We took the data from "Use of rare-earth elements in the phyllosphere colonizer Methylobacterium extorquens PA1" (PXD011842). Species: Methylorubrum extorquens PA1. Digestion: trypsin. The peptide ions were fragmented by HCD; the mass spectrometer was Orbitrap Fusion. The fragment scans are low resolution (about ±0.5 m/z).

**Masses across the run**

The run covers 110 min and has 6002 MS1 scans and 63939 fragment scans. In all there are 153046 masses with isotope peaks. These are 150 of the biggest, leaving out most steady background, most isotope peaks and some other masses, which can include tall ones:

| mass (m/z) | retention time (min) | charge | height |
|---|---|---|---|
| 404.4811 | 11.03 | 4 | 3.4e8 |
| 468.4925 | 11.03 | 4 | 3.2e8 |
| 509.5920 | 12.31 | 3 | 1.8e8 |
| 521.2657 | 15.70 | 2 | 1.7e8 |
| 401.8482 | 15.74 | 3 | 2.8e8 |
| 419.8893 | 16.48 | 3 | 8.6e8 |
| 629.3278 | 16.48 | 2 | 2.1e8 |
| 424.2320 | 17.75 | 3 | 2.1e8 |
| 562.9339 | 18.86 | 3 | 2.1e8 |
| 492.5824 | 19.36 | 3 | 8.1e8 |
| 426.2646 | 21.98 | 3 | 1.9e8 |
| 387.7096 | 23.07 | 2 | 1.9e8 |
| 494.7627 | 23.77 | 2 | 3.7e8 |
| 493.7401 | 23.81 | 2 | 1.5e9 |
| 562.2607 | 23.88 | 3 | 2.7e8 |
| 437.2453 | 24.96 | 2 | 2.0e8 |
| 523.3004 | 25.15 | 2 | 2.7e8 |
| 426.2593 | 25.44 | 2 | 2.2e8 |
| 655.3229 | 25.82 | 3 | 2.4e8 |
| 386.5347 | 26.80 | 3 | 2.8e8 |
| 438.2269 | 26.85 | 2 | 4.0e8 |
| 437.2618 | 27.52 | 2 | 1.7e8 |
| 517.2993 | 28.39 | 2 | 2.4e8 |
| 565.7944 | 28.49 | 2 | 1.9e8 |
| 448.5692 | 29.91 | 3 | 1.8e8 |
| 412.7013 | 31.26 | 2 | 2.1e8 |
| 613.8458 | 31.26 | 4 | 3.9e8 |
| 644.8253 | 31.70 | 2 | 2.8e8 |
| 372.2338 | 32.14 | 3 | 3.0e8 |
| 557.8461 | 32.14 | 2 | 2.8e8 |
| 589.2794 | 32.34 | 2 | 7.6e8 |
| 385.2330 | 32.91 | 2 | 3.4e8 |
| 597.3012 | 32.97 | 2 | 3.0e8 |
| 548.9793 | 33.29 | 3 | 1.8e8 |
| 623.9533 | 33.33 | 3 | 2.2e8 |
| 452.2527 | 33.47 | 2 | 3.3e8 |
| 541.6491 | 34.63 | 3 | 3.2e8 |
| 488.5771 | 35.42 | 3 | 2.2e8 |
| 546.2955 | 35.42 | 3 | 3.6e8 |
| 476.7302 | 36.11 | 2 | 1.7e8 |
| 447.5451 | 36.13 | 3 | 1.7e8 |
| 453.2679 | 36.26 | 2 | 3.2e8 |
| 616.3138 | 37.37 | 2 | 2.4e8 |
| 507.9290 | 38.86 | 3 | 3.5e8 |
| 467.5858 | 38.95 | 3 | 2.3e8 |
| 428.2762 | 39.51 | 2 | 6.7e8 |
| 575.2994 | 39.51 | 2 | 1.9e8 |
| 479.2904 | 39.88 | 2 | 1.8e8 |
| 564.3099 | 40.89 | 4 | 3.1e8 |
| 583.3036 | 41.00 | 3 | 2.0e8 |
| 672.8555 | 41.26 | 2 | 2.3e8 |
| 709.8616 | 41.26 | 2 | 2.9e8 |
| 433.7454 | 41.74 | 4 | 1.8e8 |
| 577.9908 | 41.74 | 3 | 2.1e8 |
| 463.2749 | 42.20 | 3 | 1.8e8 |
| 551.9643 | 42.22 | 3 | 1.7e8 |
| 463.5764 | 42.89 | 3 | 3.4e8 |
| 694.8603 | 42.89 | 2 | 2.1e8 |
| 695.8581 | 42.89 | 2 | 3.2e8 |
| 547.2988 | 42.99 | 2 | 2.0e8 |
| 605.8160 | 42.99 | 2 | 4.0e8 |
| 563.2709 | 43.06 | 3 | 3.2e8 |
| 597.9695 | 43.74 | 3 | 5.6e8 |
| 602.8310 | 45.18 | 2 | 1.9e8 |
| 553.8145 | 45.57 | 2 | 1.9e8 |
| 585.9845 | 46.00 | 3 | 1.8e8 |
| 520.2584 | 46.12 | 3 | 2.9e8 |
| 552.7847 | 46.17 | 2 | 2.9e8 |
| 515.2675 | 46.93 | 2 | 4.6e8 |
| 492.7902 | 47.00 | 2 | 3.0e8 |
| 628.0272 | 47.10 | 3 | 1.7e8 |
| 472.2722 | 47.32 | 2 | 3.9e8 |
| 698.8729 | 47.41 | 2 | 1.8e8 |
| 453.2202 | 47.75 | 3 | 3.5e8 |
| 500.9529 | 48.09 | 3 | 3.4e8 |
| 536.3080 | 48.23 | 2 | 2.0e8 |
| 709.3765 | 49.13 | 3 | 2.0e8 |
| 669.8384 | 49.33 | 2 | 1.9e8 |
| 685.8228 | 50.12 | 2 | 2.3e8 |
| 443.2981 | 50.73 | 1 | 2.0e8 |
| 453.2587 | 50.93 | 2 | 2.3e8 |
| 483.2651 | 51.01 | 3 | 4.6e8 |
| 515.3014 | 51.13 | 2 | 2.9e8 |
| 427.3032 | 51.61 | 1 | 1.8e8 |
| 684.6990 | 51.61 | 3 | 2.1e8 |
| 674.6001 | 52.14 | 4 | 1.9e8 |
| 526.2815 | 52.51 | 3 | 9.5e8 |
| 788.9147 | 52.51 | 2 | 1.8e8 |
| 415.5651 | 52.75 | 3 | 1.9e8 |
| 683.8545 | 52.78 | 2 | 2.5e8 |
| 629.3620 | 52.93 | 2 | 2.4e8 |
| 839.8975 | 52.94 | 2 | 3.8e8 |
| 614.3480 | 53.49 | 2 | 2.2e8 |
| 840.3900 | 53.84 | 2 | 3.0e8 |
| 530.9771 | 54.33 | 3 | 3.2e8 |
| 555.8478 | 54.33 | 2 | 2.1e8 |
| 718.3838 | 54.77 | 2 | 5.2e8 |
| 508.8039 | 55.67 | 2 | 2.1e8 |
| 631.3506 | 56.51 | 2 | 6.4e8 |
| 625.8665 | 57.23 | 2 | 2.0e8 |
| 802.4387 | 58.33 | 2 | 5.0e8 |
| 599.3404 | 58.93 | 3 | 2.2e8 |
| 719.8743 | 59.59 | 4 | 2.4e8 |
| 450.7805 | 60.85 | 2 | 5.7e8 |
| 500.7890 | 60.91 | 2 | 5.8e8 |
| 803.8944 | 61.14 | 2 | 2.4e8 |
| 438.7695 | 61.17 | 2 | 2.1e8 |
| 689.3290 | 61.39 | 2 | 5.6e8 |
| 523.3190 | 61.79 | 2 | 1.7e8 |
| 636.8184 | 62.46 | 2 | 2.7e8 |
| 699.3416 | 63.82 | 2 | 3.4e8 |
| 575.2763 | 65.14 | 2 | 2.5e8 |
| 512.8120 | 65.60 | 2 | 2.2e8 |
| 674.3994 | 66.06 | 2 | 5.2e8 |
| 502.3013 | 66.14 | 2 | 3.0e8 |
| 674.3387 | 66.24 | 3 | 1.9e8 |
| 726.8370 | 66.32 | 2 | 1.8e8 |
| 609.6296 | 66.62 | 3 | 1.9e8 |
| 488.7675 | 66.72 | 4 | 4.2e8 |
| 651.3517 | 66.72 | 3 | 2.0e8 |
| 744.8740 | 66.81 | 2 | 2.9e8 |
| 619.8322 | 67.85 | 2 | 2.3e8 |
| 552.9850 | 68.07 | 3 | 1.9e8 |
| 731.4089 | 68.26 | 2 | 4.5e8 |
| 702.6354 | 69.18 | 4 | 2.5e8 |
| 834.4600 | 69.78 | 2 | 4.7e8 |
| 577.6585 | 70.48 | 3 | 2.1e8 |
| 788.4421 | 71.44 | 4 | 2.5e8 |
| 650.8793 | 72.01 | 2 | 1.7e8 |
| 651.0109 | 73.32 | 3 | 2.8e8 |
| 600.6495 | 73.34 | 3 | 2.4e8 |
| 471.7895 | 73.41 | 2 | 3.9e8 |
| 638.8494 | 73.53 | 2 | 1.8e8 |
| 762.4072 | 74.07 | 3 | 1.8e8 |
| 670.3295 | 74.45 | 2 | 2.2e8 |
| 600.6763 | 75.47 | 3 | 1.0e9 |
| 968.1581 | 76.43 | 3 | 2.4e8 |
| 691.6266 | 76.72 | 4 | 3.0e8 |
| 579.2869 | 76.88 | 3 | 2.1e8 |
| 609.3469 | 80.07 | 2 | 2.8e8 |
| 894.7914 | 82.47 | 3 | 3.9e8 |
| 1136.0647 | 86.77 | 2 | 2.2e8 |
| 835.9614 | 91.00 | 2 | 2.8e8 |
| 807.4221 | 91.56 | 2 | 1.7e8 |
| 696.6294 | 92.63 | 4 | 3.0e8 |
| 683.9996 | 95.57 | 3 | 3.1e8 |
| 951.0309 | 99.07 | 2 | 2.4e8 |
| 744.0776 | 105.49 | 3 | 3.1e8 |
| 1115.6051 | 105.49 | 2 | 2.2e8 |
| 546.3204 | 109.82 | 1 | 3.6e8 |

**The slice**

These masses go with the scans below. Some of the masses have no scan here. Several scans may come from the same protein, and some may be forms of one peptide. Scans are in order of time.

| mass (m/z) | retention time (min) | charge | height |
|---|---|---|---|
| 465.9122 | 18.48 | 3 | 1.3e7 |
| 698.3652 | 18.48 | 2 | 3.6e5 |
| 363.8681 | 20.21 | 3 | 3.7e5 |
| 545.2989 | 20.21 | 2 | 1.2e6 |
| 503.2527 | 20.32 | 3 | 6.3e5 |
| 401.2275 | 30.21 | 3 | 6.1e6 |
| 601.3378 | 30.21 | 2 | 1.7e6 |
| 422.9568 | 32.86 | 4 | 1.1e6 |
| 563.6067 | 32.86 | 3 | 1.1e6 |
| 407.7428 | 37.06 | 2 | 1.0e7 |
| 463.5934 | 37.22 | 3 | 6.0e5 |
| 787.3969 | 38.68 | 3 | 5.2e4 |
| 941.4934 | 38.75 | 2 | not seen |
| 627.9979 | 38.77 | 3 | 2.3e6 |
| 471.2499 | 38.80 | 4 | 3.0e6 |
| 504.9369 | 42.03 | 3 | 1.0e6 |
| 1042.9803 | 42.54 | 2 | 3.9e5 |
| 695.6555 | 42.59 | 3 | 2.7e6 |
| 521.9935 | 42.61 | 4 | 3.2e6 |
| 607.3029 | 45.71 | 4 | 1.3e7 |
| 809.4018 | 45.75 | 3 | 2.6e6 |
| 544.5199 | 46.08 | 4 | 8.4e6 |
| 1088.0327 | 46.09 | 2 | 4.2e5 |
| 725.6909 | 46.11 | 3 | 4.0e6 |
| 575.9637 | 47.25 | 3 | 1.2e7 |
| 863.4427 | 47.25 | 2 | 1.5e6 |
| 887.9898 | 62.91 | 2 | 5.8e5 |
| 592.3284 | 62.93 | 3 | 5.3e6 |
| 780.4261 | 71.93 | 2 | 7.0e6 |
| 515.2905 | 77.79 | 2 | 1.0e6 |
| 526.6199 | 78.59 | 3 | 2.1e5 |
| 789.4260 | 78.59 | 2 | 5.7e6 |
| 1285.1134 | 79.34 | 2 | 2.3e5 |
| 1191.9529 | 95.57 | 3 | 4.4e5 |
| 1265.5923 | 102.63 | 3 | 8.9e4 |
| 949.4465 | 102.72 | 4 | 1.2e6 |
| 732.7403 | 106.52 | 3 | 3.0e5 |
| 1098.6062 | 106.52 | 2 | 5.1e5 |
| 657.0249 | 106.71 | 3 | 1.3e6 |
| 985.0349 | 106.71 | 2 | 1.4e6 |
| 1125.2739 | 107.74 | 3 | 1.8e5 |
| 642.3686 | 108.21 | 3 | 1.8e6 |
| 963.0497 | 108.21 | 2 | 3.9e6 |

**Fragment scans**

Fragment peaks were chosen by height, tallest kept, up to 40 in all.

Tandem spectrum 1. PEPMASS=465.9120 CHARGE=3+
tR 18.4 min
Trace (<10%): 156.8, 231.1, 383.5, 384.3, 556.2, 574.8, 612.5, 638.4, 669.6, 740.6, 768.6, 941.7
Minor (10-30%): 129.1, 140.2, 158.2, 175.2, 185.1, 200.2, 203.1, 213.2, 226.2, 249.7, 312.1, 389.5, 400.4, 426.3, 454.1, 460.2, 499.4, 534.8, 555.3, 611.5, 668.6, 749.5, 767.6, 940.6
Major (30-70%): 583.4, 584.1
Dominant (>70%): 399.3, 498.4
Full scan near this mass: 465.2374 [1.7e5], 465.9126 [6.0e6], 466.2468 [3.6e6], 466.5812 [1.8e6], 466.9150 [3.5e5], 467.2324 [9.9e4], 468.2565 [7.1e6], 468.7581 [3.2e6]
Peak assignments:
175.2	y1 +R
156.8	y2++ +H
399.3	y3 +S
200.2	y3++
498.4	y4 +V
249.7	y4++
611.5	y5 +I
940.6	y8 +EAE
534.8	y9++ +K
583.4	y10++ +P
389.5	y10+++
231.1	b2 +ET
158.2	y1-NH3
213.2	b2-H2O
638.4	b6-H2O
203.1	a2
460.2	p-H2O+++
400.4	y3 iso1
612.5	y5 iso1
941.7	y8 iso1
Proposed peptide: ETPKEAEIVSHR
Certainty: very high
Protein: Proline--tRNA ligase (proS, A9W1L5, Methylorubrum extorquens)

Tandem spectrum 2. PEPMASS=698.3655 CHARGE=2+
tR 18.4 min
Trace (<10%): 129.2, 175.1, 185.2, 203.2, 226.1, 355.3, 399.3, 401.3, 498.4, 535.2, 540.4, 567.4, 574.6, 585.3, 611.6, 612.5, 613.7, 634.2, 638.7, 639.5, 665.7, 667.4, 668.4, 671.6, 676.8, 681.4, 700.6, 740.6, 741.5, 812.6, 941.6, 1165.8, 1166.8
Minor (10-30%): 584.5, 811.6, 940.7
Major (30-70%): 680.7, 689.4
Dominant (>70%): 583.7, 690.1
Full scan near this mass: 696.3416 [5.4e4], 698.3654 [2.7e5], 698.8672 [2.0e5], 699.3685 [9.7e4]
Same neutral mass as scan 1, in a different charge state and at about the same time. Shared peaks include scan 1's y1, y3, y4, y5, y8, y9++ and y10++.
Peak assignments:
175.1	y1 +R
399.3	y3 +SH
498.4	y4 +V
611.6	y5 +I
740.6	y6 +E
811.6	y7 +A
940.7	y8 +E
535.2	y9++ +K
1165.8	y10 +P
583.7	y10++
634.2	y11++ +T
567.4	b5-H2O
639.5	b6-NH3
203.2	a2
689.4	p-H2O++
612.5	y5 iso1
741.5	y6 iso1
812.6	y7 iso1
941.6	y8 iso1
1166.8	y10 iso1
Proposed peptide: ETPKEAEIVSHR
Certainty: very high
Protein: Proline--tRNA ligase (proS, A9W1L5, Methylorubrum extorquens)

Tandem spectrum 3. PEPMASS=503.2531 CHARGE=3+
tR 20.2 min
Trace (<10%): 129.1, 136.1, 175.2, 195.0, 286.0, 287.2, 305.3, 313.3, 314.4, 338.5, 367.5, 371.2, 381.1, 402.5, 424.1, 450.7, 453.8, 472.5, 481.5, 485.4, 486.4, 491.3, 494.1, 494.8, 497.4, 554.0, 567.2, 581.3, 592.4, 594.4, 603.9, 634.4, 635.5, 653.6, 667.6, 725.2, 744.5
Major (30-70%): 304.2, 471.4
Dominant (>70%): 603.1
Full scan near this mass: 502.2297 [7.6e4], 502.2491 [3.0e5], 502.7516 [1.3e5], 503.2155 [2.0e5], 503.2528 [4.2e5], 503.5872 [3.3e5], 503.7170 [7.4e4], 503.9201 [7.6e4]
Peak assignments:
175.2	y1 +R
304.2	y2 +E
634.4	y6
313.3	b2 +RR
494.8	b9++
603.1	b11++ +TD
129.1	a1
136.1	Imm-Y
635.5	y6 iso1
Proposed peptide: RRPGMYIGGTDER
Certainty: very high
Protein: DNA topoisomerase 4 subunit B (parE, A0AAX3WA19, Methylorubrum extorquens)

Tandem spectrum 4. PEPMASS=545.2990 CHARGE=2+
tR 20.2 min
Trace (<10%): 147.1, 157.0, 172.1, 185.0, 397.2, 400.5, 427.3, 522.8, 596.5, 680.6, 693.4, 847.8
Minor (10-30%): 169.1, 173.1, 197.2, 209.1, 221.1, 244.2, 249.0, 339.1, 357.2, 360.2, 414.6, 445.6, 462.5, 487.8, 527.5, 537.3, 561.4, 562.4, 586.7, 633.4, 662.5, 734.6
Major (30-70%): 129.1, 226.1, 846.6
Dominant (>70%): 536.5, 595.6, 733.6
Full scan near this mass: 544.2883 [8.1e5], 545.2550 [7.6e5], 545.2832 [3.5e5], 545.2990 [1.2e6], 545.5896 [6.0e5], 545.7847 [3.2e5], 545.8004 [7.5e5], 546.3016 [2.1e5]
Peak assignments:
462.5	y4
561.4	y5 +V
662.5	y6 +T
733.6	y7 +A
846.6	y8 +L
244.2	b2 +DK
357.2	b3 +L
226.1	b2-H2O
400.5	a4
536.5	p-H2O++
734.6	y7 iso1
847.8	y8 iso1
Proposed peptide: DKLATVEASR
Certainty: very high
Protein: DNA topoisomerase 4 subunit B (parE, A0AAX3WA19, Methylorubrum extorquens)

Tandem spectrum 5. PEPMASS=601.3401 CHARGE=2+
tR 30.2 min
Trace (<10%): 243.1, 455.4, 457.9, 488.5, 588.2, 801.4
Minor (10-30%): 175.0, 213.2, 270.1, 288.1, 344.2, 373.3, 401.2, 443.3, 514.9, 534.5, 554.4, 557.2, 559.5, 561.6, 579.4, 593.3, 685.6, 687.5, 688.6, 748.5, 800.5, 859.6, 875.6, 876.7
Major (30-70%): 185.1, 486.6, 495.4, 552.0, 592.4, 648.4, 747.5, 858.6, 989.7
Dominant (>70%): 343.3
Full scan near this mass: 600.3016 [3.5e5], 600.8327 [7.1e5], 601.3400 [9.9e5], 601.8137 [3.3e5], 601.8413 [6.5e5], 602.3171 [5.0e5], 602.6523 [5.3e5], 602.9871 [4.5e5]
Peak assignments:
175.0	y1 +R
373.3	y3 +VV
488.5	y4 +D
648.4	y5 +C[Carbamidomethyl]
747.5	y6 +V
875.6	y7 +K
989.7	y8 +N
495.4	y8++
552.0	y9++ +L
213.2	b2 +VL
455.4	b4 +NK
554.4	b5 +V
185.1	a2
592.4	p-H2O++
748.5	y6 iso1
876.7	y7 iso1
Proposed peptide: VLNKVC[Carbamidomethyl]DVVR
Certainty: very high
Protein: Proline--tRNA ligase (proS, A9W1L5, Methylorubrum extorquens)

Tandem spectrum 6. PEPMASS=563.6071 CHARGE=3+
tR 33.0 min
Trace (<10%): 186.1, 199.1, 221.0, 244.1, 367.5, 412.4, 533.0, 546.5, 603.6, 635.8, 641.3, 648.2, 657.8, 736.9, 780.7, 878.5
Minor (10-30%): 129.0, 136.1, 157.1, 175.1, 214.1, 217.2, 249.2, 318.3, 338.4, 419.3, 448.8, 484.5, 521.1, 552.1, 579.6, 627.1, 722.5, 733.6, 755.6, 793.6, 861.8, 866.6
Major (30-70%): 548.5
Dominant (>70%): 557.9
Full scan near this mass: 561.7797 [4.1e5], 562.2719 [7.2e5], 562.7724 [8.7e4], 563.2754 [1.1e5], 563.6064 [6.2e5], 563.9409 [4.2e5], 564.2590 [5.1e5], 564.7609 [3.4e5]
Peak assignments:
175.1	y1 +R
419.3	y3 +ML
548.5	y4 +E
733.6	y6 +GK
367.5	y6++
448.8	y7++ +Y
484.5	y8++ +A
736.9	y12++
780.7	y13++ +S
217.2	b2 +ES
722.5	b6
793.6	b7 +A
635.8	b11++
412.4	b4-H2O
627.1	b11-H2O++
557.9	p-H2O+++
136.1	Imm-Y
Proposed peptide: ESGRYEAYGKEMLR
Certainty: very high
Protein: Proline--tRNA ligase (proS, A9W1L5, Methylorubrum extorquens)

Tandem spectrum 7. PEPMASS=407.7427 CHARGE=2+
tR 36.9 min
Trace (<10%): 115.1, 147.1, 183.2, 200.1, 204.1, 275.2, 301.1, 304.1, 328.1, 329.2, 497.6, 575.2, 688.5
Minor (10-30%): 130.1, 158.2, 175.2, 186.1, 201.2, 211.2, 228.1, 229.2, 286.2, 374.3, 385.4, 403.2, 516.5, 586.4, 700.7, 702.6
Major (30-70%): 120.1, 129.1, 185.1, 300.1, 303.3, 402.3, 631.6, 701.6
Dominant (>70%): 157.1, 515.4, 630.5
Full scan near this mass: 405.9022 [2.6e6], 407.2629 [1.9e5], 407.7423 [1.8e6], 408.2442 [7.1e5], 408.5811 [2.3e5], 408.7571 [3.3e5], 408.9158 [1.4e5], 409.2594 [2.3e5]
Peak assignments:
175.2	y1 +R
303.3	y3 +GA
402.3	y4 +V
515.4	y5 +L
630.5	y6 +D
701.6	y7 +A
185.1	b2 +LA
300.1	b3 +D
228.1	y2-H2O
286.2	y3-NH3
497.6	y5-H2O
157.1	a2 or y1-H2O
403.2	y4 iso1
516.5	y5 iso1
631.6	y6 iso1
702.6	y7 iso1
Proposed peptide: LADLVGAR
Certainty: very high
Protein: dTDP-4-dehydrorhamnose reductase (TK0001_1611, A0A2N9ALN2, Methylorubrum extorquens)

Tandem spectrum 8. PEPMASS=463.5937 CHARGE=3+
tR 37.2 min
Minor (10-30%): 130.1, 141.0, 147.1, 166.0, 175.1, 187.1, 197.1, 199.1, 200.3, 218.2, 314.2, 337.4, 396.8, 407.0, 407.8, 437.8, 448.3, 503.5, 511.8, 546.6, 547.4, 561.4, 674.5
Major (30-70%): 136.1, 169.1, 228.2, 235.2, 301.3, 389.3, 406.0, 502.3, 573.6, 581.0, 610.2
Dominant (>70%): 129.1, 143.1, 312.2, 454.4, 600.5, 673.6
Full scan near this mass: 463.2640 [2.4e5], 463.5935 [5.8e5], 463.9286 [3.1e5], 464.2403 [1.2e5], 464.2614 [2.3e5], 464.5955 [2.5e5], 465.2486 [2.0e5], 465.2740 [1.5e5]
Peak assignments:
147.1	y1 +K
301.3	y3 +PG
448.3	y4 +F
673.6	y6 +PK
337.4	y6++
406.0	y7++ +H
454.4	y8++ +P
511.8	y9++ +D
610.2	y11++ +PV
129.1	y1-H2O
187.1	y2-NH3
143.1	a2
561.4	y10++ or b6-H2O
674.5	y6 iso1
Proposed peptide: GIPVDPHPKFPGK
Certainty: very high
Protein: DNA topoisomerase 4 subunit B (parE, A0AAX3WA19, Methylorubrum extorquens)

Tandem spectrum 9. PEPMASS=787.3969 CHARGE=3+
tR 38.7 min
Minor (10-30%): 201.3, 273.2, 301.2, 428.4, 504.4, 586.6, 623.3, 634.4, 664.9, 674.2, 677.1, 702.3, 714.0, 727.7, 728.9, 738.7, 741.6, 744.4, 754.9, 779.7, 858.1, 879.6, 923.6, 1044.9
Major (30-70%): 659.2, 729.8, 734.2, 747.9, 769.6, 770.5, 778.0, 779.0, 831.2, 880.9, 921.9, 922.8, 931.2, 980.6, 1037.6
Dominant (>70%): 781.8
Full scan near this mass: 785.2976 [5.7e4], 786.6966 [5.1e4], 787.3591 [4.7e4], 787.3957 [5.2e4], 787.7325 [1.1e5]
Peak assignments:
659.2	y7
831.2	y15++
880.9	y16++ +V
931.2	y17++ +T
980.6	y18++ +V
1044.9	y19++ +Q
273.2	b3 +SGQ
201.3	b4++ +Q
729.8	b13++
778.0	b14-H2O++
781.8	p-H2O+++
Proposed peptide: SGQQVTVHYTGWLDEGGGKRGK
Certainty: high
Protein: Peptidyl-prolyl cis-trans isomerase (Mchl_5109, B7KU82, Methylorubrum extorquens)

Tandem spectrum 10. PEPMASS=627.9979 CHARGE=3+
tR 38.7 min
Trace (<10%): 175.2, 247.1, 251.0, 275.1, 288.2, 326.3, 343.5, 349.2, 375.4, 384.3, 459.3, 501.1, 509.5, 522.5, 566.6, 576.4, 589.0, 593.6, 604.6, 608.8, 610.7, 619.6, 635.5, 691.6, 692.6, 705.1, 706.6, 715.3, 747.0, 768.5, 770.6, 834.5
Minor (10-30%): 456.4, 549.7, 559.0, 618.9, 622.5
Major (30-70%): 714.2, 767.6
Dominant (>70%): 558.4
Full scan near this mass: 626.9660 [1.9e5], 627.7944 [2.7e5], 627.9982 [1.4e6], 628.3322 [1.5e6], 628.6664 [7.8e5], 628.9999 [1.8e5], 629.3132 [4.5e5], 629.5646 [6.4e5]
Peak assignments:
175.2	y1 +R
343.5	y3 +PA
456.4	y4 +L
767.6	y7 +PVD
691.6	y12++
558.4	b10++
714.2	b13++ +PVD
770.6	b14++ +L
326.3	y3-NH3
549.7	b10-H2O++ or b10-NH3++
622.5	p-H2O+++
Proposed peptide: RASGERETLDPVDLPAR
Certainty: high
Protein: Proline--tRNA ligase (proS, A9W1L5, Methylorubrum extorquens)

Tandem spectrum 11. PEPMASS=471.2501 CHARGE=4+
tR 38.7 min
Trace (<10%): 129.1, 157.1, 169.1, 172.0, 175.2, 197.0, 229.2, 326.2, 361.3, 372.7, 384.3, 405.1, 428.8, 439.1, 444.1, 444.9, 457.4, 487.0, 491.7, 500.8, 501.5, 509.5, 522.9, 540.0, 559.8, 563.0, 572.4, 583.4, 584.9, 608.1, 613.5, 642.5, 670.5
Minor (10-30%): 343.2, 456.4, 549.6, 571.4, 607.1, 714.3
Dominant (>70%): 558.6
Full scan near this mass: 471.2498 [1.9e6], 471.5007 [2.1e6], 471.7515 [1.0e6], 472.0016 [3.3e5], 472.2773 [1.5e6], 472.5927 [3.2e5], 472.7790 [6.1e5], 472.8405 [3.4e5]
Same neutral mass as scan 10, at another charge and at about the same time. Shared peaks include that scan's b10++, b13++, y1, y3 and y4.
Peak assignments:
175.2	y1 +R
343.2	y3 +PA
456.4	y4 +L
571.4	y5 +D
670.5	y6 +V
613.5	y11++
500.8	b9++
558.6	b10++ +D
607.1	b11++ +P
714.3	b13++ +VD
326.2	y3-NH3
457.4	y4 iso1
572.4	y5 iso1
Proposed peptide: RASGERETLDPVDLPAR
Certainty: very high
Protein: Proline--tRNA ligase (proS, A9W1L5, Methylorubrum extorquens)

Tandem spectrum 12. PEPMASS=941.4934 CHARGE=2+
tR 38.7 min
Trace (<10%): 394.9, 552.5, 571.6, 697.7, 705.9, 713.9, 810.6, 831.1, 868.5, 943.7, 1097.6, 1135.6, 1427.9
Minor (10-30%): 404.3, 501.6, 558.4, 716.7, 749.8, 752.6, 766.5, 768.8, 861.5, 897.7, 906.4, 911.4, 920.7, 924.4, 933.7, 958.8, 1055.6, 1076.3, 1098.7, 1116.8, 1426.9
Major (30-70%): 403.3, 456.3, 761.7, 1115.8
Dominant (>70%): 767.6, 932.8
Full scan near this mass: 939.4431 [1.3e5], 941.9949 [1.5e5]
Same neutral mass as scan 10, at another charge and at about the same time. The peaks in common include scan 10's b10++, y4 and y7.
Peak assignments:
456.3	y4
571.6	y5 +D
767.6	y7 +PV
501.6	b5
1115.8	b10
558.4	b10++
1426.9	b13 +PVD
1098.7	b10-NH3
761.7	b14-H2O++
932.8	p-H2O++
768.8	y7 iso1
1116.8	b10 iso1
1427.9	b13 iso1
Proposed peptide: RASGERETLDPVDLPAR
Certainty: high
Protein: Proline--tRNA ligase (proS, A9W1L5, Methylorubrum extorquens)

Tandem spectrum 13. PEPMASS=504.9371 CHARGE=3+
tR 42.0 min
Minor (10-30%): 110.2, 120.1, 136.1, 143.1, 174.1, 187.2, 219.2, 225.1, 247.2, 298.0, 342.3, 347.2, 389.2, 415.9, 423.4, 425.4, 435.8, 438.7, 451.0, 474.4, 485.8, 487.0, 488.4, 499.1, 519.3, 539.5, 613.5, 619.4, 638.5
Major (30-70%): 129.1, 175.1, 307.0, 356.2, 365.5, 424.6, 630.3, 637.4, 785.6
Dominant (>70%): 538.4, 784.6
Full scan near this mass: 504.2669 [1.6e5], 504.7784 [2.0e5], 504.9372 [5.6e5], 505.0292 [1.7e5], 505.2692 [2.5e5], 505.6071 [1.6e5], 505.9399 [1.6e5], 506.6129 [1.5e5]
Peak assignments:
175.1	y1 +R
538.4	y4 +SYL
637.4	y5 +V
784.6	y6 +F
225.1	b2 +HS
630.3	b5 +YNK
365.5	b6++ +V
438.7	b7++ +F
488.4	b8++ +V
613.5	b10++ +SY
619.4	y5-H2O
356.2	b6-H2O++
499.1	p-H2O+++
120.1	Imm-F
136.1	Imm-Y
539.5	y4 iso1
638.5	y5 iso1
785.6	y6 iso1
Proposed peptide: HSYNKVFVSYLR
Certainty: very high
Protein: Proline--tRNA ligase (proS, A9W1L5, Methylorubrum extorquens)

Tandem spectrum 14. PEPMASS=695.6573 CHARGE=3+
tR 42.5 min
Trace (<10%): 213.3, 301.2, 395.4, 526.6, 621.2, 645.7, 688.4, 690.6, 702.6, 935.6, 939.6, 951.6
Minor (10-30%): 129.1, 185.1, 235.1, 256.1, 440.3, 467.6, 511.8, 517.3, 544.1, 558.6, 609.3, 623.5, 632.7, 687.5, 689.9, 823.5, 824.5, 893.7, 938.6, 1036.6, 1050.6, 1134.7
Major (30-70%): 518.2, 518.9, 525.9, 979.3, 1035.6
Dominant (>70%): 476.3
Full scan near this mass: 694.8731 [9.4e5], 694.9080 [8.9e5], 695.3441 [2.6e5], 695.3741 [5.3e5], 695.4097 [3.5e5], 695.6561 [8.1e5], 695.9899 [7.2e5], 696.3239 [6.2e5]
Peak assignments:
395.4	y3 +YGR
623.5	y5 +DL
823.5	y7 +AE
938.6	y8 +D
1035.6	y9 +P
518.2	y9++
1134.7	y10 +V
979.3	y17++
301.2	b3 +KGD
951.6	b8
476.3	b8++
1050.6	b9 +V
525.9	b9++
689.9	p-H2O+++
824.5	y7 iso1
939.6	y8 iso1
1036.6	y9 iso1
Proposed peptide: KGDYRESDVPDAEDLYGR
Certainty: high
Protein: dTDP-4-dehydrorhamnose reductase (TK0001_1611, A0A2N9ALN2, Methylorubrum extorquens)

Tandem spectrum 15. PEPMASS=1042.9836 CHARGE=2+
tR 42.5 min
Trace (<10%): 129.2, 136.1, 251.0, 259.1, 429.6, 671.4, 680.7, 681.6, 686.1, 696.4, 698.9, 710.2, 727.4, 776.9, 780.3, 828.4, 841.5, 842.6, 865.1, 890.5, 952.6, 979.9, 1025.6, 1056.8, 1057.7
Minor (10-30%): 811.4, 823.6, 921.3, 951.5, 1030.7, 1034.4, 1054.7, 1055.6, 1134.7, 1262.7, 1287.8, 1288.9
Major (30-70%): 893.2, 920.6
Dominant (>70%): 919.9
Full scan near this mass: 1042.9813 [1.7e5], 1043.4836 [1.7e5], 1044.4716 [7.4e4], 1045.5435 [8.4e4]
Same neutral mass as scan 14, in a different charge state and at about the same time. The peaks in common include that scan's b8, y7 and y10.
Peak assignments:
823.6	y7
1134.7	y10 +VPD
811.4	y14++
893.2	y15++ +Y
951.5	b8
1262.7	b11 +VPD
920.6	y8-H2O
136.1	Imm-Y
952.6	b8 iso1
Proposed peptide: KGDYRESDVPDAEDLYGR
Certainty: low
Protein: dTDP-4-dehydrorhamnose reductase (TK0001_1611, A0A2N9ALN2, Methylorubrum extorquens), if the peptide is right

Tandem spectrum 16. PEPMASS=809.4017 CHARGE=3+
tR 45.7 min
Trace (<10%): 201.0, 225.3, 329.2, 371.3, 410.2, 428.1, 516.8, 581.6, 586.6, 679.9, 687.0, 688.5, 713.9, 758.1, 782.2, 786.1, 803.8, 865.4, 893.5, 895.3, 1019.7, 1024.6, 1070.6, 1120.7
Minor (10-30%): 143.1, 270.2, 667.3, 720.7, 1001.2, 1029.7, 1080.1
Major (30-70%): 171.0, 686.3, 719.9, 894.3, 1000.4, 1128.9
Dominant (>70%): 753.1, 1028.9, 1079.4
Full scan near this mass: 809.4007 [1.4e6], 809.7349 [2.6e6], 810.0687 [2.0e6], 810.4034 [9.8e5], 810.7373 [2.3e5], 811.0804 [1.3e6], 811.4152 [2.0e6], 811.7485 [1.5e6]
Peak assignments:
586.6	y6
893.5	y9 +GSY
1024.6	y10 +M
581.6	y11++ +H
865.4	y16++
894.3	y17++ +G
1000.4	y19++ +PD
667.3	y19+++
1028.9	y20++ +G
686.3	y20+++
1079.4	y21++ +T
719.9	y21+++
1128.9	y22++ +V
753.1	y22+++
786.1	y23+++ +V
171.0	b2 +AV
270.2	b3 +V
371.3	b4 +T
428.1	b5 +G
1019.7	y20-H2O++
410.2	b5-H2O
143.1	a2
803.8	p-H2O+++
Proposed peptide: AVVTGPDGSERPVHMGSYGIGPSR
Certainty: high
Protein: Proline--tRNA ligase (proS, A9W1L5, Methylorubrum extorquens)

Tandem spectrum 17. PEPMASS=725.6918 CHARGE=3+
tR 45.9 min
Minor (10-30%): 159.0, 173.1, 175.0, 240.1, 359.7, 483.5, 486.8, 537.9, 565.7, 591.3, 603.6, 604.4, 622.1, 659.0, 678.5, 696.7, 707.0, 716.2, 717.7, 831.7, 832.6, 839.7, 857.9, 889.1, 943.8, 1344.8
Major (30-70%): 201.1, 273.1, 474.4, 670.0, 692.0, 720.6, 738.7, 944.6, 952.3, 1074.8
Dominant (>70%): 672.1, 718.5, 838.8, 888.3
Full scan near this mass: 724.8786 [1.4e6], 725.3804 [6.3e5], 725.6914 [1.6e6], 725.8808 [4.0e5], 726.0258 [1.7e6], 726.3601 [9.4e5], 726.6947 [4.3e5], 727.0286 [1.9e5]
Compared with scan 9, this peptide measures about 185.12 Da lighter. Recurring here: that scan's b3. Shifted by that mass, divided by the ion's charge: scan 9's y7 to 474.4 (y5 here), y15++ to 738.7 (y13++ here), y17++ to 838.8 (y15++ here), y18++ to 888.3 (y16++ here), y19++ to 952.3 (y17++ here).
Peak assignments:
474.4	y5
603.6	y6 +E
718.5	y7 +D
831.7	y8 +L
1074.8	y10 +GW
537.9	y10++
670.0	y12++ +YT
738.7	y13++ +H
838.8	y15++ +TV
888.3	y16++ +V
952.3	y17++ +Q
273.1	b3 +SGQ
1344.8	b12
483.5	b5-NH3
159.0	Imm-W
Proposed peptide: SGQQVTVHYTGWLDEGGGKR
Certainty: very high
Protein: Peptidyl-prolyl cis-trans isomerase (Mchl_5109, B7KU82, Methylorubrum extorquens)

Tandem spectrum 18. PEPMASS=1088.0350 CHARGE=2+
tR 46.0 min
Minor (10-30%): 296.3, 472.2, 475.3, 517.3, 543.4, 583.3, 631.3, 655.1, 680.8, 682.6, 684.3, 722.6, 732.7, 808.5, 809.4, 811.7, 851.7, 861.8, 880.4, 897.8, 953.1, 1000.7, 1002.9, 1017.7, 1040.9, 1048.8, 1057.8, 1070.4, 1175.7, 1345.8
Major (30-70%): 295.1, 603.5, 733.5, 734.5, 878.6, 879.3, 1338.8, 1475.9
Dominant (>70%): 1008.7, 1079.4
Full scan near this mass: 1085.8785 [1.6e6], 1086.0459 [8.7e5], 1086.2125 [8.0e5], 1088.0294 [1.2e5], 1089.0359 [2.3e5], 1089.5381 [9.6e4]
Peak assignments:
603.5	y6
1017.7	y9 +WLD
1175.7	y11 +TG
1338.8	y12 +Y
1475.9	y13 +H
1000.7	b9
851.7	b15++
583.3	b6-H2O
682.6	b7-H2O
472.2	a5
1079.4	p-H2O++
Proposed peptide: SGQQVTVHYTGWLDEGGGKR
Certainty: high
Protein: Peptidyl-prolyl cis-trans isomerase (Mchl_5109, B7KU82, Methylorubrum extorquens)

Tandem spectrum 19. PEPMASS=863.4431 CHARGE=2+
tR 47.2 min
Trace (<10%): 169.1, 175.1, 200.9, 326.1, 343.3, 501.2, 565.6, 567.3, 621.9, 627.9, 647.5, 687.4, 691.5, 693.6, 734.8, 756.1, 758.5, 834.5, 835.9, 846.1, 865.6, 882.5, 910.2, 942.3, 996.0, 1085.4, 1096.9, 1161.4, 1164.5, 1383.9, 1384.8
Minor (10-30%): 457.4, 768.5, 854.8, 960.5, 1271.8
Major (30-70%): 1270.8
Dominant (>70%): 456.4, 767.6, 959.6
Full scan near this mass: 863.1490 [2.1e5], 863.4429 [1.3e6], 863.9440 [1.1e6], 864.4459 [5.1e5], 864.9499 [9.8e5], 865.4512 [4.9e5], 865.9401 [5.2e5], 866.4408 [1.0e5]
Relative to scan 11, the neutral mass is about 156.10 Da lighter. Recurring here: that scan's y1, y3 and y4.
Peak assignments:
175.1	y1 +R
343.3	y3 +PA
456.4	y4 +L
767.6	y7 +PVD
882.5	y8 +D
1096.9	y10 +TL
691.5	y12++ +RE
756.1	y13++ +E
501.2	b5
959.6	b9
1270.8	b12 +PVD
1383.9	b13 +L
865.6	y8-NH3
854.8	p-H2O++
457.4	y4 iso1
768.5	y7 iso1
960.5	b9 iso1
1271.8	b12 iso1
1384.8	b13 iso1
Proposed peptide: ASGERETLDPVDLPAR
Certainty: very high
Protein: Proline--tRNA ligase (proS, A9W1L5, Methylorubrum extorquens)

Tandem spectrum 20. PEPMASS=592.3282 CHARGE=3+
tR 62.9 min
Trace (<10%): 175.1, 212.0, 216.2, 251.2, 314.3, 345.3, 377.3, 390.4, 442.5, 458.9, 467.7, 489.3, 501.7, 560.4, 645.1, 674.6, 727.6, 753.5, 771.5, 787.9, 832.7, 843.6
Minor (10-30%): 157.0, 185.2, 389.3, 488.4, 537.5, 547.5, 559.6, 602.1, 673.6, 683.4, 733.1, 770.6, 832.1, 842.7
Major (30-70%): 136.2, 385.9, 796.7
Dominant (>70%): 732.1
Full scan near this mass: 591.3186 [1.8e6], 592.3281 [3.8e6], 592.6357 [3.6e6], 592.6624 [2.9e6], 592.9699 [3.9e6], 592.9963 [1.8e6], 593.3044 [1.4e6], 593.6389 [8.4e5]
Peak assignments:
175.1	y1 +R
389.3	y3 +TL
488.4	y4 +V
559.6	y5 +A
673.6	y6 +N
770.6	y7 +P
385.9	y7++
216.2	b2 +SK
442.5	b4 +LL
727.6	b7 +GEV
842.7	b8 +D
753.5	y7-NH3
136.2	Imm-Y
489.3	y4 iso1
560.4	y5 iso1
674.6	y6 iso1
771.5	y7 iso1
843.6	b8 iso1
Proposed peptide: SKLLGEVDYPNAVTLR
Certainty: very high
Protein: dTDP-4-dehydrorhamnose reductase (TK0001_1611, A0A2N9ALN2, Methylorubrum extorquens)

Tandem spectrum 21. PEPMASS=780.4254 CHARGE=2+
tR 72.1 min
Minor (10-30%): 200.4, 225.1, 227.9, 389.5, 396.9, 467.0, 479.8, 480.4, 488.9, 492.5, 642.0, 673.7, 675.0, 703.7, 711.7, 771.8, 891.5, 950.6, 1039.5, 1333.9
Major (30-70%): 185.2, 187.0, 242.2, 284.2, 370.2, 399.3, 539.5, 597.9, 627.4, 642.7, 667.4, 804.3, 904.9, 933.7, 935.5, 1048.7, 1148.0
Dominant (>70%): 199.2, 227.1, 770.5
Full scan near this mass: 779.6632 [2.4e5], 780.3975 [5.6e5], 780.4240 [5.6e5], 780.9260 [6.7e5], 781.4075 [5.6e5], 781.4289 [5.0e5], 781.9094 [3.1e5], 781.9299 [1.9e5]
Relative to scan 20, the neutral mass is about 215.13 Da lighter. Shared peaks include that scan's y3, y6 and y7. Shifted by that mass: scan 20's b4 to 227.1 (b2 here), b8 to 627.4 (b6 here).
Peak assignments:
389.5	y3 +TLR
673.7	y6 +NAV
770.5	y7 +P
933.7	y8 +Y
1048.7	y9 +D
1148.0	y10 +V
1333.9	y12 +GE
667.4	y12++
227.1	b2 +LL
284.2	b3 +G
627.4	b6 +EVD
199.2	a2
771.8	p-H2O++
Proposed peptide: LLGEVDYPNAVTLR
Certainty: very high
Protein: dTDP-4-dehydrorhamnose reductase (TK0001_1611, A0A2N9ALN2, Methylorubrum extorquens)

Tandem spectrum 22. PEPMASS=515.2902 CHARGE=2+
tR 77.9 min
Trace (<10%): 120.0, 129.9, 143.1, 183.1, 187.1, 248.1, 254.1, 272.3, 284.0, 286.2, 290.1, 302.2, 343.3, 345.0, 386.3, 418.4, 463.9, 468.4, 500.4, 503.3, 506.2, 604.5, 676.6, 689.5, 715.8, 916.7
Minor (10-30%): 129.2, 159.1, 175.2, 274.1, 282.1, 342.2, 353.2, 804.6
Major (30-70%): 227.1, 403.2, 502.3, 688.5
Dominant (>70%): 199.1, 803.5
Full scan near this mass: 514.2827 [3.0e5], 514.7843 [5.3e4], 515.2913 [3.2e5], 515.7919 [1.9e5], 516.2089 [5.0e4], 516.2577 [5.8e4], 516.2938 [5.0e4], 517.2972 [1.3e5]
Peak assignments:
175.2	y1 +R
290.1	y2 +D
403.2	y3 +I
502.3	y4 +V
688.5	y5 +W
345.0	y5++
803.5	y6 +D
916.7	y7 +L
227.1	b2 +LL
342.2	b3 +D
272.3	y2-H2O
386.3	y3-NH3
199.1	a2
500.4	a4
159.1	Imm-W
503.3	y4 iso1
689.5	y5 iso1
804.6	y6 iso1
Proposed peptide: LLDWVIDR
Certainty: very high
Protein: DNA topoisomerase 4 subunit B (parE, A0AAX3WA19, Methylorubrum extorquens)

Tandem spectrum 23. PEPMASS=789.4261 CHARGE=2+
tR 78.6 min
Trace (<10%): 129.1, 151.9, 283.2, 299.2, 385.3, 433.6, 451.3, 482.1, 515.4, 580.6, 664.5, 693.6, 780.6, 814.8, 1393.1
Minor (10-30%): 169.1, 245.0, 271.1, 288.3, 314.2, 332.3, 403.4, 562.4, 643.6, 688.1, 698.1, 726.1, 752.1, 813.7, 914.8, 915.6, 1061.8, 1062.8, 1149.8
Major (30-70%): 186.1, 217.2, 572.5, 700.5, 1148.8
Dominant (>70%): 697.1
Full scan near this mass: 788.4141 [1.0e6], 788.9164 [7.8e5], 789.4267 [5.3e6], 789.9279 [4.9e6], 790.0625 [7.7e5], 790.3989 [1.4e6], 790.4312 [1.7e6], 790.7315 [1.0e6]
Peak assignments:
288.3	y2 +IR
515.4	y4 +QV
572.5	y5 +G
643.6	y6 +A
700.5	y7 +G
813.7	y8 +I
914.8	y9 +T
1061.8	y10 +F
1148.8	y11 +S
1393.1	y13 +PF
697.1	y13++
186.1	b2 +GQ
283.2	b3 +P
664.5	b6 +FSF
688.1	y13-H2O++
752.1	y14-H2O++
169.1	b2-NH3
780.6	p-H2O++
814.8	y8 iso1
915.6	y9 iso1
1062.8	y10 iso1
1149.8	y11 iso1
Proposed peptide: GQPFSFTIGAGQVIR
Certainty: very high
Protein: Peptidyl-prolyl cis-trans isomerase (Mchl_5109, B7KU82, Methylorubrum extorquens)

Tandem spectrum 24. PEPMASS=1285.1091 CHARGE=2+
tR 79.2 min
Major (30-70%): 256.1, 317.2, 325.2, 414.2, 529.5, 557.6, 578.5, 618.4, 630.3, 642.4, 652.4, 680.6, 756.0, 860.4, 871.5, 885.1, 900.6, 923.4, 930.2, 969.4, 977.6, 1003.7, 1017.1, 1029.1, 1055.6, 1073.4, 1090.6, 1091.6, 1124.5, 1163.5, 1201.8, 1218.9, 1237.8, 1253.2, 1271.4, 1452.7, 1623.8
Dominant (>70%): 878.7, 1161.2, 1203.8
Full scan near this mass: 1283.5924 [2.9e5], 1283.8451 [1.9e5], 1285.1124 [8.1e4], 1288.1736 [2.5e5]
Peak assignments:
878.7	y10
977.6	y11 +V
1237.8	y13 +FI
1623.8	y17
1055.6	y23++
618.4	b6
1003.7	b11
1090.6	y12 or b12
Proposed peptide: LADC[Carbamidomethyl]SAAGTVGSEIFIVEGDSAGGSAK
Certainty: high
Protein: DNA topoisomerase 4 subunit B (parE, A0AAX3WA19, Methylorubrum extorquens)

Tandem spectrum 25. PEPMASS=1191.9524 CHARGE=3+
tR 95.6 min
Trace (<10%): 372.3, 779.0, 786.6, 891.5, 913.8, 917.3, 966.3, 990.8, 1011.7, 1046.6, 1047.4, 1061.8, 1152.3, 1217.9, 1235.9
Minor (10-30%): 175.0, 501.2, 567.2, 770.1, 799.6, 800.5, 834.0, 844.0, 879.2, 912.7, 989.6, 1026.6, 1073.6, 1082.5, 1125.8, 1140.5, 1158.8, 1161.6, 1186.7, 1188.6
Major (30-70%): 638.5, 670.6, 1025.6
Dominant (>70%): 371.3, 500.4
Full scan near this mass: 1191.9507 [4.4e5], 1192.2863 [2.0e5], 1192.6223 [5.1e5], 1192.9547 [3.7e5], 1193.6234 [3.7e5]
Peak assignments:
175.0	y1 +R
500.4	y4 +EPV
670.6	y6 +GL
799.6	y7 +E
912.7	y8 +L
1011.7	y9 +V
1140.5	y10 +E
567.2	b5
638.5	b6 +A
1158.8	b12
779.0	b16++
879.2	b18++ +EA
1046.6	b21++ +GYD
1082.5	b22++ +A
1125.8	b23++ +S
1161.6	b24++ +A
1217.9	b25++ +I
1152.3	b24-H2O++
891.5	a9
371.3	y3 or b3
501.2	y4 iso1
800.5	y7 iso1
913.8	y8 iso1
Proposed peptide: RLTPVAPSPAPAPETAEAGYDASAIEVLEGLEPVR
Certainty: very high
Protein: DNA topoisomerase 4 subunit B (parE, A0AAX3WA19, Methylorubrum extorquens)

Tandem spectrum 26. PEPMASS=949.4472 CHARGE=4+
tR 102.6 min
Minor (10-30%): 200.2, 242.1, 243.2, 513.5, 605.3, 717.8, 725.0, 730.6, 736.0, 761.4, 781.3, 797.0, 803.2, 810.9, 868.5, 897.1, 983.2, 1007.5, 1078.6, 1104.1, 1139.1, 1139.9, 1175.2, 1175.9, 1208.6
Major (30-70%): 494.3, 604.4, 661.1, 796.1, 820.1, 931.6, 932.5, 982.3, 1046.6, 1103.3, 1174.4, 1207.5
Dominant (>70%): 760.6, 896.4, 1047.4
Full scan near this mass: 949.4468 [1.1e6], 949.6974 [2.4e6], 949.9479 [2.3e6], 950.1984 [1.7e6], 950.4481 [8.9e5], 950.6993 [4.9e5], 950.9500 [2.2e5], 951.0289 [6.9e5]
Peak assignments:
717.8	y12++
810.9	y14++ +SV
931.6	y17++ +AGL
982.3	y18++ +T
1046.6	y19++ +E
1103.3	y20++ +L
736.0	y20+++
1139.1	y21++ +A
1207.5	b12
604.4	b12++
725.0	b14++ +IQ
200.2	y2-H2O
1007.5	b10 or y28+++
1174.4	y22++ or b33+++
1208.6	b12 iso1
Proposed peptide: VGDGAC[Carbamidomethyl]DTAC[Carbamidomethyl]AEIQAALETAGLSVLYDDRDERPGAK
Certainty: high
Protein: Proline--tRNA ligase (proS, A9W1L5, Methylorubrum extorquens)

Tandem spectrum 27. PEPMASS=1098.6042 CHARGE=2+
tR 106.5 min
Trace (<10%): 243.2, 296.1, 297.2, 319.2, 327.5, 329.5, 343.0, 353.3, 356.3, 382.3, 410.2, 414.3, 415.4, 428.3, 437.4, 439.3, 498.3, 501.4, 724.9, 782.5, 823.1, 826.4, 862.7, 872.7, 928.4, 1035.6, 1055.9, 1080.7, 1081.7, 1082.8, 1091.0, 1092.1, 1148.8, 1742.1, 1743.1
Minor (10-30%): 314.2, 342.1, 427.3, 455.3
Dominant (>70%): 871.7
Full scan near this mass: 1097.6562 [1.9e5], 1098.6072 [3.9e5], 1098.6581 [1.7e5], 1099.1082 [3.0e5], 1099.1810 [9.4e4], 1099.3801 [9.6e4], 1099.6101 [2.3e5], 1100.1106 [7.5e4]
Peak assignments:
319.2	y3 +GSR
1035.6	y9
1148.8	y10 +I
823.1	y15++
1742.1	y16 +P
871.7	y16++
243.2	b4
342.1	b5 +V
455.3	b6 +I
414.3	y4-H2O
862.7	y16-H2O++
437.4	b6-H2O
314.2	a5
427.3	a6
1743.1	y16 iso1
Proposed peptide: GAGGVIPPNATLIFDVELIGSR
Certainty: high
Protein: Peptidyl-prolyl cis-trans isomerase (Mchl_5109, B7KU82, Methylorubrum extorquens)

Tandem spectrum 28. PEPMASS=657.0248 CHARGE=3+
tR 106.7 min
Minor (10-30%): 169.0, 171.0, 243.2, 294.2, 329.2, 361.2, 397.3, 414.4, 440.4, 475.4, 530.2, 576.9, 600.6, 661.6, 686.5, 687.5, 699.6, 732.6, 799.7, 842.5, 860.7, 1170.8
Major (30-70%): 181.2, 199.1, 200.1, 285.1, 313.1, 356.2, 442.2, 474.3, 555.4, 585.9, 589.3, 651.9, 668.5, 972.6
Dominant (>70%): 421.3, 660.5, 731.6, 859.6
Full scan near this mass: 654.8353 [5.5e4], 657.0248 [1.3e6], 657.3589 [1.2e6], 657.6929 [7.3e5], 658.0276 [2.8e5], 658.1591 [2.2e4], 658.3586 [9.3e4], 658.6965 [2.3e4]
Peak assignments:
361.2	y2 +WR
181.2	y2++
474.3	y3 +L
589.3	y4 +D
660.5	y5 +A
731.6	y6 +A
859.6	y7 +Q
972.6	y8 +I
1170.8	y10 +PT
585.9	y10++
200.1	b3 +AGA
313.1	b4 +I
442.2	b5 +E
555.4	b6 +I
668.5	b7 +L
799.7	b8 +M
842.5	y7-NH3
576.9	y10-H2O++
414.4	a5
475.4	y3 iso1
661.6	y5 iso1
732.6	y6 iso1
860.7	y7 iso1
Proposed peptide: AGAIEILMPTIQAADLWR
Certainty: very high
Protein: Proline--tRNA ligase (proS, A9W1L5, Methylorubrum extorquens)

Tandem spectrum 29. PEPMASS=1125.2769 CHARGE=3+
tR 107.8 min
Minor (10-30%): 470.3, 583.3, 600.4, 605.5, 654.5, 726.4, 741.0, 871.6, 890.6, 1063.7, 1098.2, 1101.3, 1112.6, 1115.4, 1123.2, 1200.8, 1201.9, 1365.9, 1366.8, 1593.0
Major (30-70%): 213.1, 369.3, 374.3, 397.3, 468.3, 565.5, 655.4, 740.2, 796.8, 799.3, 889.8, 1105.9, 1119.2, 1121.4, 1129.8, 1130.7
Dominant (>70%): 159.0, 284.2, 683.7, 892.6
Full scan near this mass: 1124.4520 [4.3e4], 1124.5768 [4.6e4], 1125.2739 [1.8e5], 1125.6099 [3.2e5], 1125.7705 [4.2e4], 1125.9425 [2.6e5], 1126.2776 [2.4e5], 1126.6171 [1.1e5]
Peak assignments:
374.3	y3 +NLK
600.4	y5 +LI
1129.8	y10
565.5	y10++
1200.8	y11 +A
799.3	y15++
213.1	b2 +LV
284.2	b3 +A
1365.9	b14
683.7	b14++
740.2	b15++ +I
796.8	b16++ +I
889.8	b17++ +W
1123.2	b22++
470.3	y4-NH3
583.3	y5-NH3
654.5	y6-NH3
1112.6	y10-NH3
159.0	Imm-W
1201.9	y11 iso1
1366.8	b14 iso1
Proposed peptide: LVAATIEASHDEAGIIWPDAIAPFDVALINLK
Certainty: high
Protein: Proline--tRNA ligase (proS, A9W1L5, Methylorubrum extorquens)

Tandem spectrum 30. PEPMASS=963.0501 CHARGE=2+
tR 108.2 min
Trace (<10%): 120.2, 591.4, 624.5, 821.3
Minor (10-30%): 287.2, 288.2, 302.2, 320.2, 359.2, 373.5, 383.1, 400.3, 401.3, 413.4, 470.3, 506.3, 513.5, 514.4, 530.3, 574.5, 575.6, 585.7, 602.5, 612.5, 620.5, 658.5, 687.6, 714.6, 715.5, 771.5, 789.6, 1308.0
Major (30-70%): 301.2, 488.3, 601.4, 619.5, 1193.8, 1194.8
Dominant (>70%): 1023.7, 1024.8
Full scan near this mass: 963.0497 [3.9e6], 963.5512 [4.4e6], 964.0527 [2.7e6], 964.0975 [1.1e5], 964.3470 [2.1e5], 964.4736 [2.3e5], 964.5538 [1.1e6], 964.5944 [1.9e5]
Peak assignments:
301.2	y3 +GPK
400.3	y4 +V
513.5	y5 +I
612.5	y6 +V
1023.7	y9 +PWQ
1193.8	y11 +GL
320.2	b3 +FAT
506.3	b5 +AD
619.5	b6 +L
789.6	b8 +IG
373.5	b4-H2O
488.3	b5-H2O
601.4	b6-H2O
714.6	b7-H2O
771.5	b8-H2O
591.4	a6
602.5	b6-H2O iso1
620.5	b6 iso1
715.5	b7-H2O iso1
1024.8	y9 iso1
1194.8	y11 iso1
Proposed peptide: FATADLIGLPWQVIVGPK
Certainty: very high
Protein: Proline--tRNA ligase (proS, A9W1L5, Methylorubrum extorquens)

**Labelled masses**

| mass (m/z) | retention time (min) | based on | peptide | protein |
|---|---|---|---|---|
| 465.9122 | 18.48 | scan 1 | ETPKEAEIVSHR | proS |
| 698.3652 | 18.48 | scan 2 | ETPKEAEIVSHR | proS |
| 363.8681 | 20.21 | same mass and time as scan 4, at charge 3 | DKLATVEASR | parE |
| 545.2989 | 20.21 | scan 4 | DKLATVEASR | parE |
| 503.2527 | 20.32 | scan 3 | RRPGMYIGGTDER | parE |
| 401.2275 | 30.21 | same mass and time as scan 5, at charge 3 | VLNKVC[Carbamidomethyl]DVVR | proS |
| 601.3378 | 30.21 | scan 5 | VLNKVC[Carbamidomethyl]DVVR | proS |
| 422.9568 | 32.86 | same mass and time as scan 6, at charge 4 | ESGRYEAYGKEMLR | proS |
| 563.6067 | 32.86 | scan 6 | ESGRYEAYGKEMLR | proS |
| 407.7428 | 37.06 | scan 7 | LADLVGAR | dTDP-4-dehydrorhamnose reductase (A0A2N9ALN2) |
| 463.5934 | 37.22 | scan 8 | GIPVDPHPKFPGK | parE |
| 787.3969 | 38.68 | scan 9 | SGQQVTVHYTGWLDEGGGKRGK | Peptidyl-prolyl cis-trans isomerase (B7KU82) |
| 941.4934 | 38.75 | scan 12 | RASGERETLDPVDLPAR | proS |
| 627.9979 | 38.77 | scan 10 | RASGERETLDPVDLPAR | proS |
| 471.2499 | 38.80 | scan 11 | RASGERETLDPVDLPAR | proS |
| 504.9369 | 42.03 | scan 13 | HSYNKVFVSYLR | proS |
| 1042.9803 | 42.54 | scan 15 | KGDYRESDVPDAEDLYGR (uncertain) | dTDP-4-dehydrorhamnose reductase (A0A2N9ALN2), if the peptide is right |
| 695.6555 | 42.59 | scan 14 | KGDYRESDVPDAEDLYGR | dTDP-4-dehydrorhamnose reductase (A0A2N9ALN2) |
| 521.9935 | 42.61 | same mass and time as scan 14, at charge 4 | KGDYRESDVPDAEDLYGR | dTDP-4-dehydrorhamnose reductase (A0A2N9ALN2) |
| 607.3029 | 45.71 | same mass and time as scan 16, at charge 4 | AVVTGPDGSERPVHMGSYGIGPSR | proS |
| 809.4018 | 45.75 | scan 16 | AVVTGPDGSERPVHMGSYGIGPSR | proS |
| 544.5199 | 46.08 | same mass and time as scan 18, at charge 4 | SGQQVTVHYTGWLDEGGGKR | Peptidyl-prolyl cis-trans isomerase (B7KU82) |
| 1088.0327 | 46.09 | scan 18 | SGQQVTVHYTGWLDEGGGKR | Peptidyl-prolyl cis-trans isomerase (B7KU82) |
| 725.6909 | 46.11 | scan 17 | SGQQVTVHYTGWLDEGGGKR | Peptidyl-prolyl cis-trans isomerase (B7KU82) |
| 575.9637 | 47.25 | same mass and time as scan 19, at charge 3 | ASGERETLDPVDLPAR | proS |
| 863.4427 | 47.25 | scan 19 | ASGERETLDPVDLPAR | proS |
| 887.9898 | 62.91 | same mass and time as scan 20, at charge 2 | SKLLGEVDYPNAVTLR | dTDP-4-dehydrorhamnose reductase (A0A2N9ALN2) |
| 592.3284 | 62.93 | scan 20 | SKLLGEVDYPNAVTLR | dTDP-4-dehydrorhamnose reductase (A0A2N9ALN2) |
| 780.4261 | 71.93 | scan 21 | LLGEVDYPNAVTLR | dTDP-4-dehydrorhamnose reductase (A0A2N9ALN2) |
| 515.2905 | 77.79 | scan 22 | LLDWVIDR | parE |
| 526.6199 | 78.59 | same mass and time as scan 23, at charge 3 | GQPFSFTIGAGQVIR | Peptidyl-prolyl cis-trans isomerase (B7KU82) |
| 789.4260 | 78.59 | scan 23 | GQPFSFTIGAGQVIR | Peptidyl-prolyl cis-trans isomerase (B7KU82) |
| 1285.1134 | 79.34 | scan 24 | LADC[Carbamidomethyl]SAAGTVGSEIFIVEGDSAGGSAK | parE |
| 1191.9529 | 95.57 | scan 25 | RLTPVAPSPAPAPETAEAGYDASAIEVLEGLEPVR | parE |
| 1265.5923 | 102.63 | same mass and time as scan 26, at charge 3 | VGDGAC[Carbamidomethyl]DTAC[Carbamidomethyl]AEIQAALETAGLSVLYDDRDERPGAK | proS |
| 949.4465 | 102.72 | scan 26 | VGDGAC[Carbamidomethyl]DTAC[Carbamidomethyl]AEIQAALETAGLSVLYDDRDERPGAK | proS |
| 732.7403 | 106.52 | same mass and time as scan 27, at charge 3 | GAGGVIPPNATLIFDVELIGSR | Peptidyl-prolyl cis-trans isomerase (B7KU82) |
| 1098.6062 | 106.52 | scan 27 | GAGGVIPPNATLIFDVELIGSR | Peptidyl-prolyl cis-trans isomerase (B7KU82) |
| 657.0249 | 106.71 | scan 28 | AGAIEILMPTIQAADLWR | proS |
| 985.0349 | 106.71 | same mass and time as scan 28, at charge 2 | AGAIEILMPTIQAADLWR | proS |
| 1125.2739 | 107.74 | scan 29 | LVAATIEASHDEAGIIWPDAIAPFDVALINLK | proS |
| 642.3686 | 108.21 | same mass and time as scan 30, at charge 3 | FATADLIGLPWQVIVGPK | proS |
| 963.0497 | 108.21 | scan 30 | FATADLIGLPWQVIVGPK | proS |

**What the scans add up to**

- Scans 1, 2, 5, 6, 10, 11, 12, 13, 16, 19, 26, 28, 29 and 30: 11 peptides of Proline--tRNA ligase (proS, A9W1L5, Methylorubrum extorquens). These scans cover residues 13-24, 49-58, 64-95, 172-183, 300-409 and 421-437 of its 441 residues.
- Scans 3, 4, 8, 22, 24 and 25: 6 peptides of DNA topoisomerase 4 subunit B (parE, A0AAX3WA19, Methylorubrum extorquens). These scans cover residues 25-72, 115-127, 386-395, 419-426 and 454-480 of its 685 residues.
- Scans 7, 14, 20 and 21: 4 peptides of dTDP-4-dehydrorhamnose reductase (TK0001_1611, A0A2N9ALN2, Methylorubrum extorquens). These scans cover residues 95-102 and 116-149 of its 281 residues. Scan 15 may belong here too.
- Scans 9, 17, 18, 23 and 27: 4 peptides of Peptidyl-prolyl cis-trans isomerase (Mchl_5109, B7KU82, Methylorubrum extorquens). These scans cover residues 46-67, 76-90 and 119-140 of its 140 residues.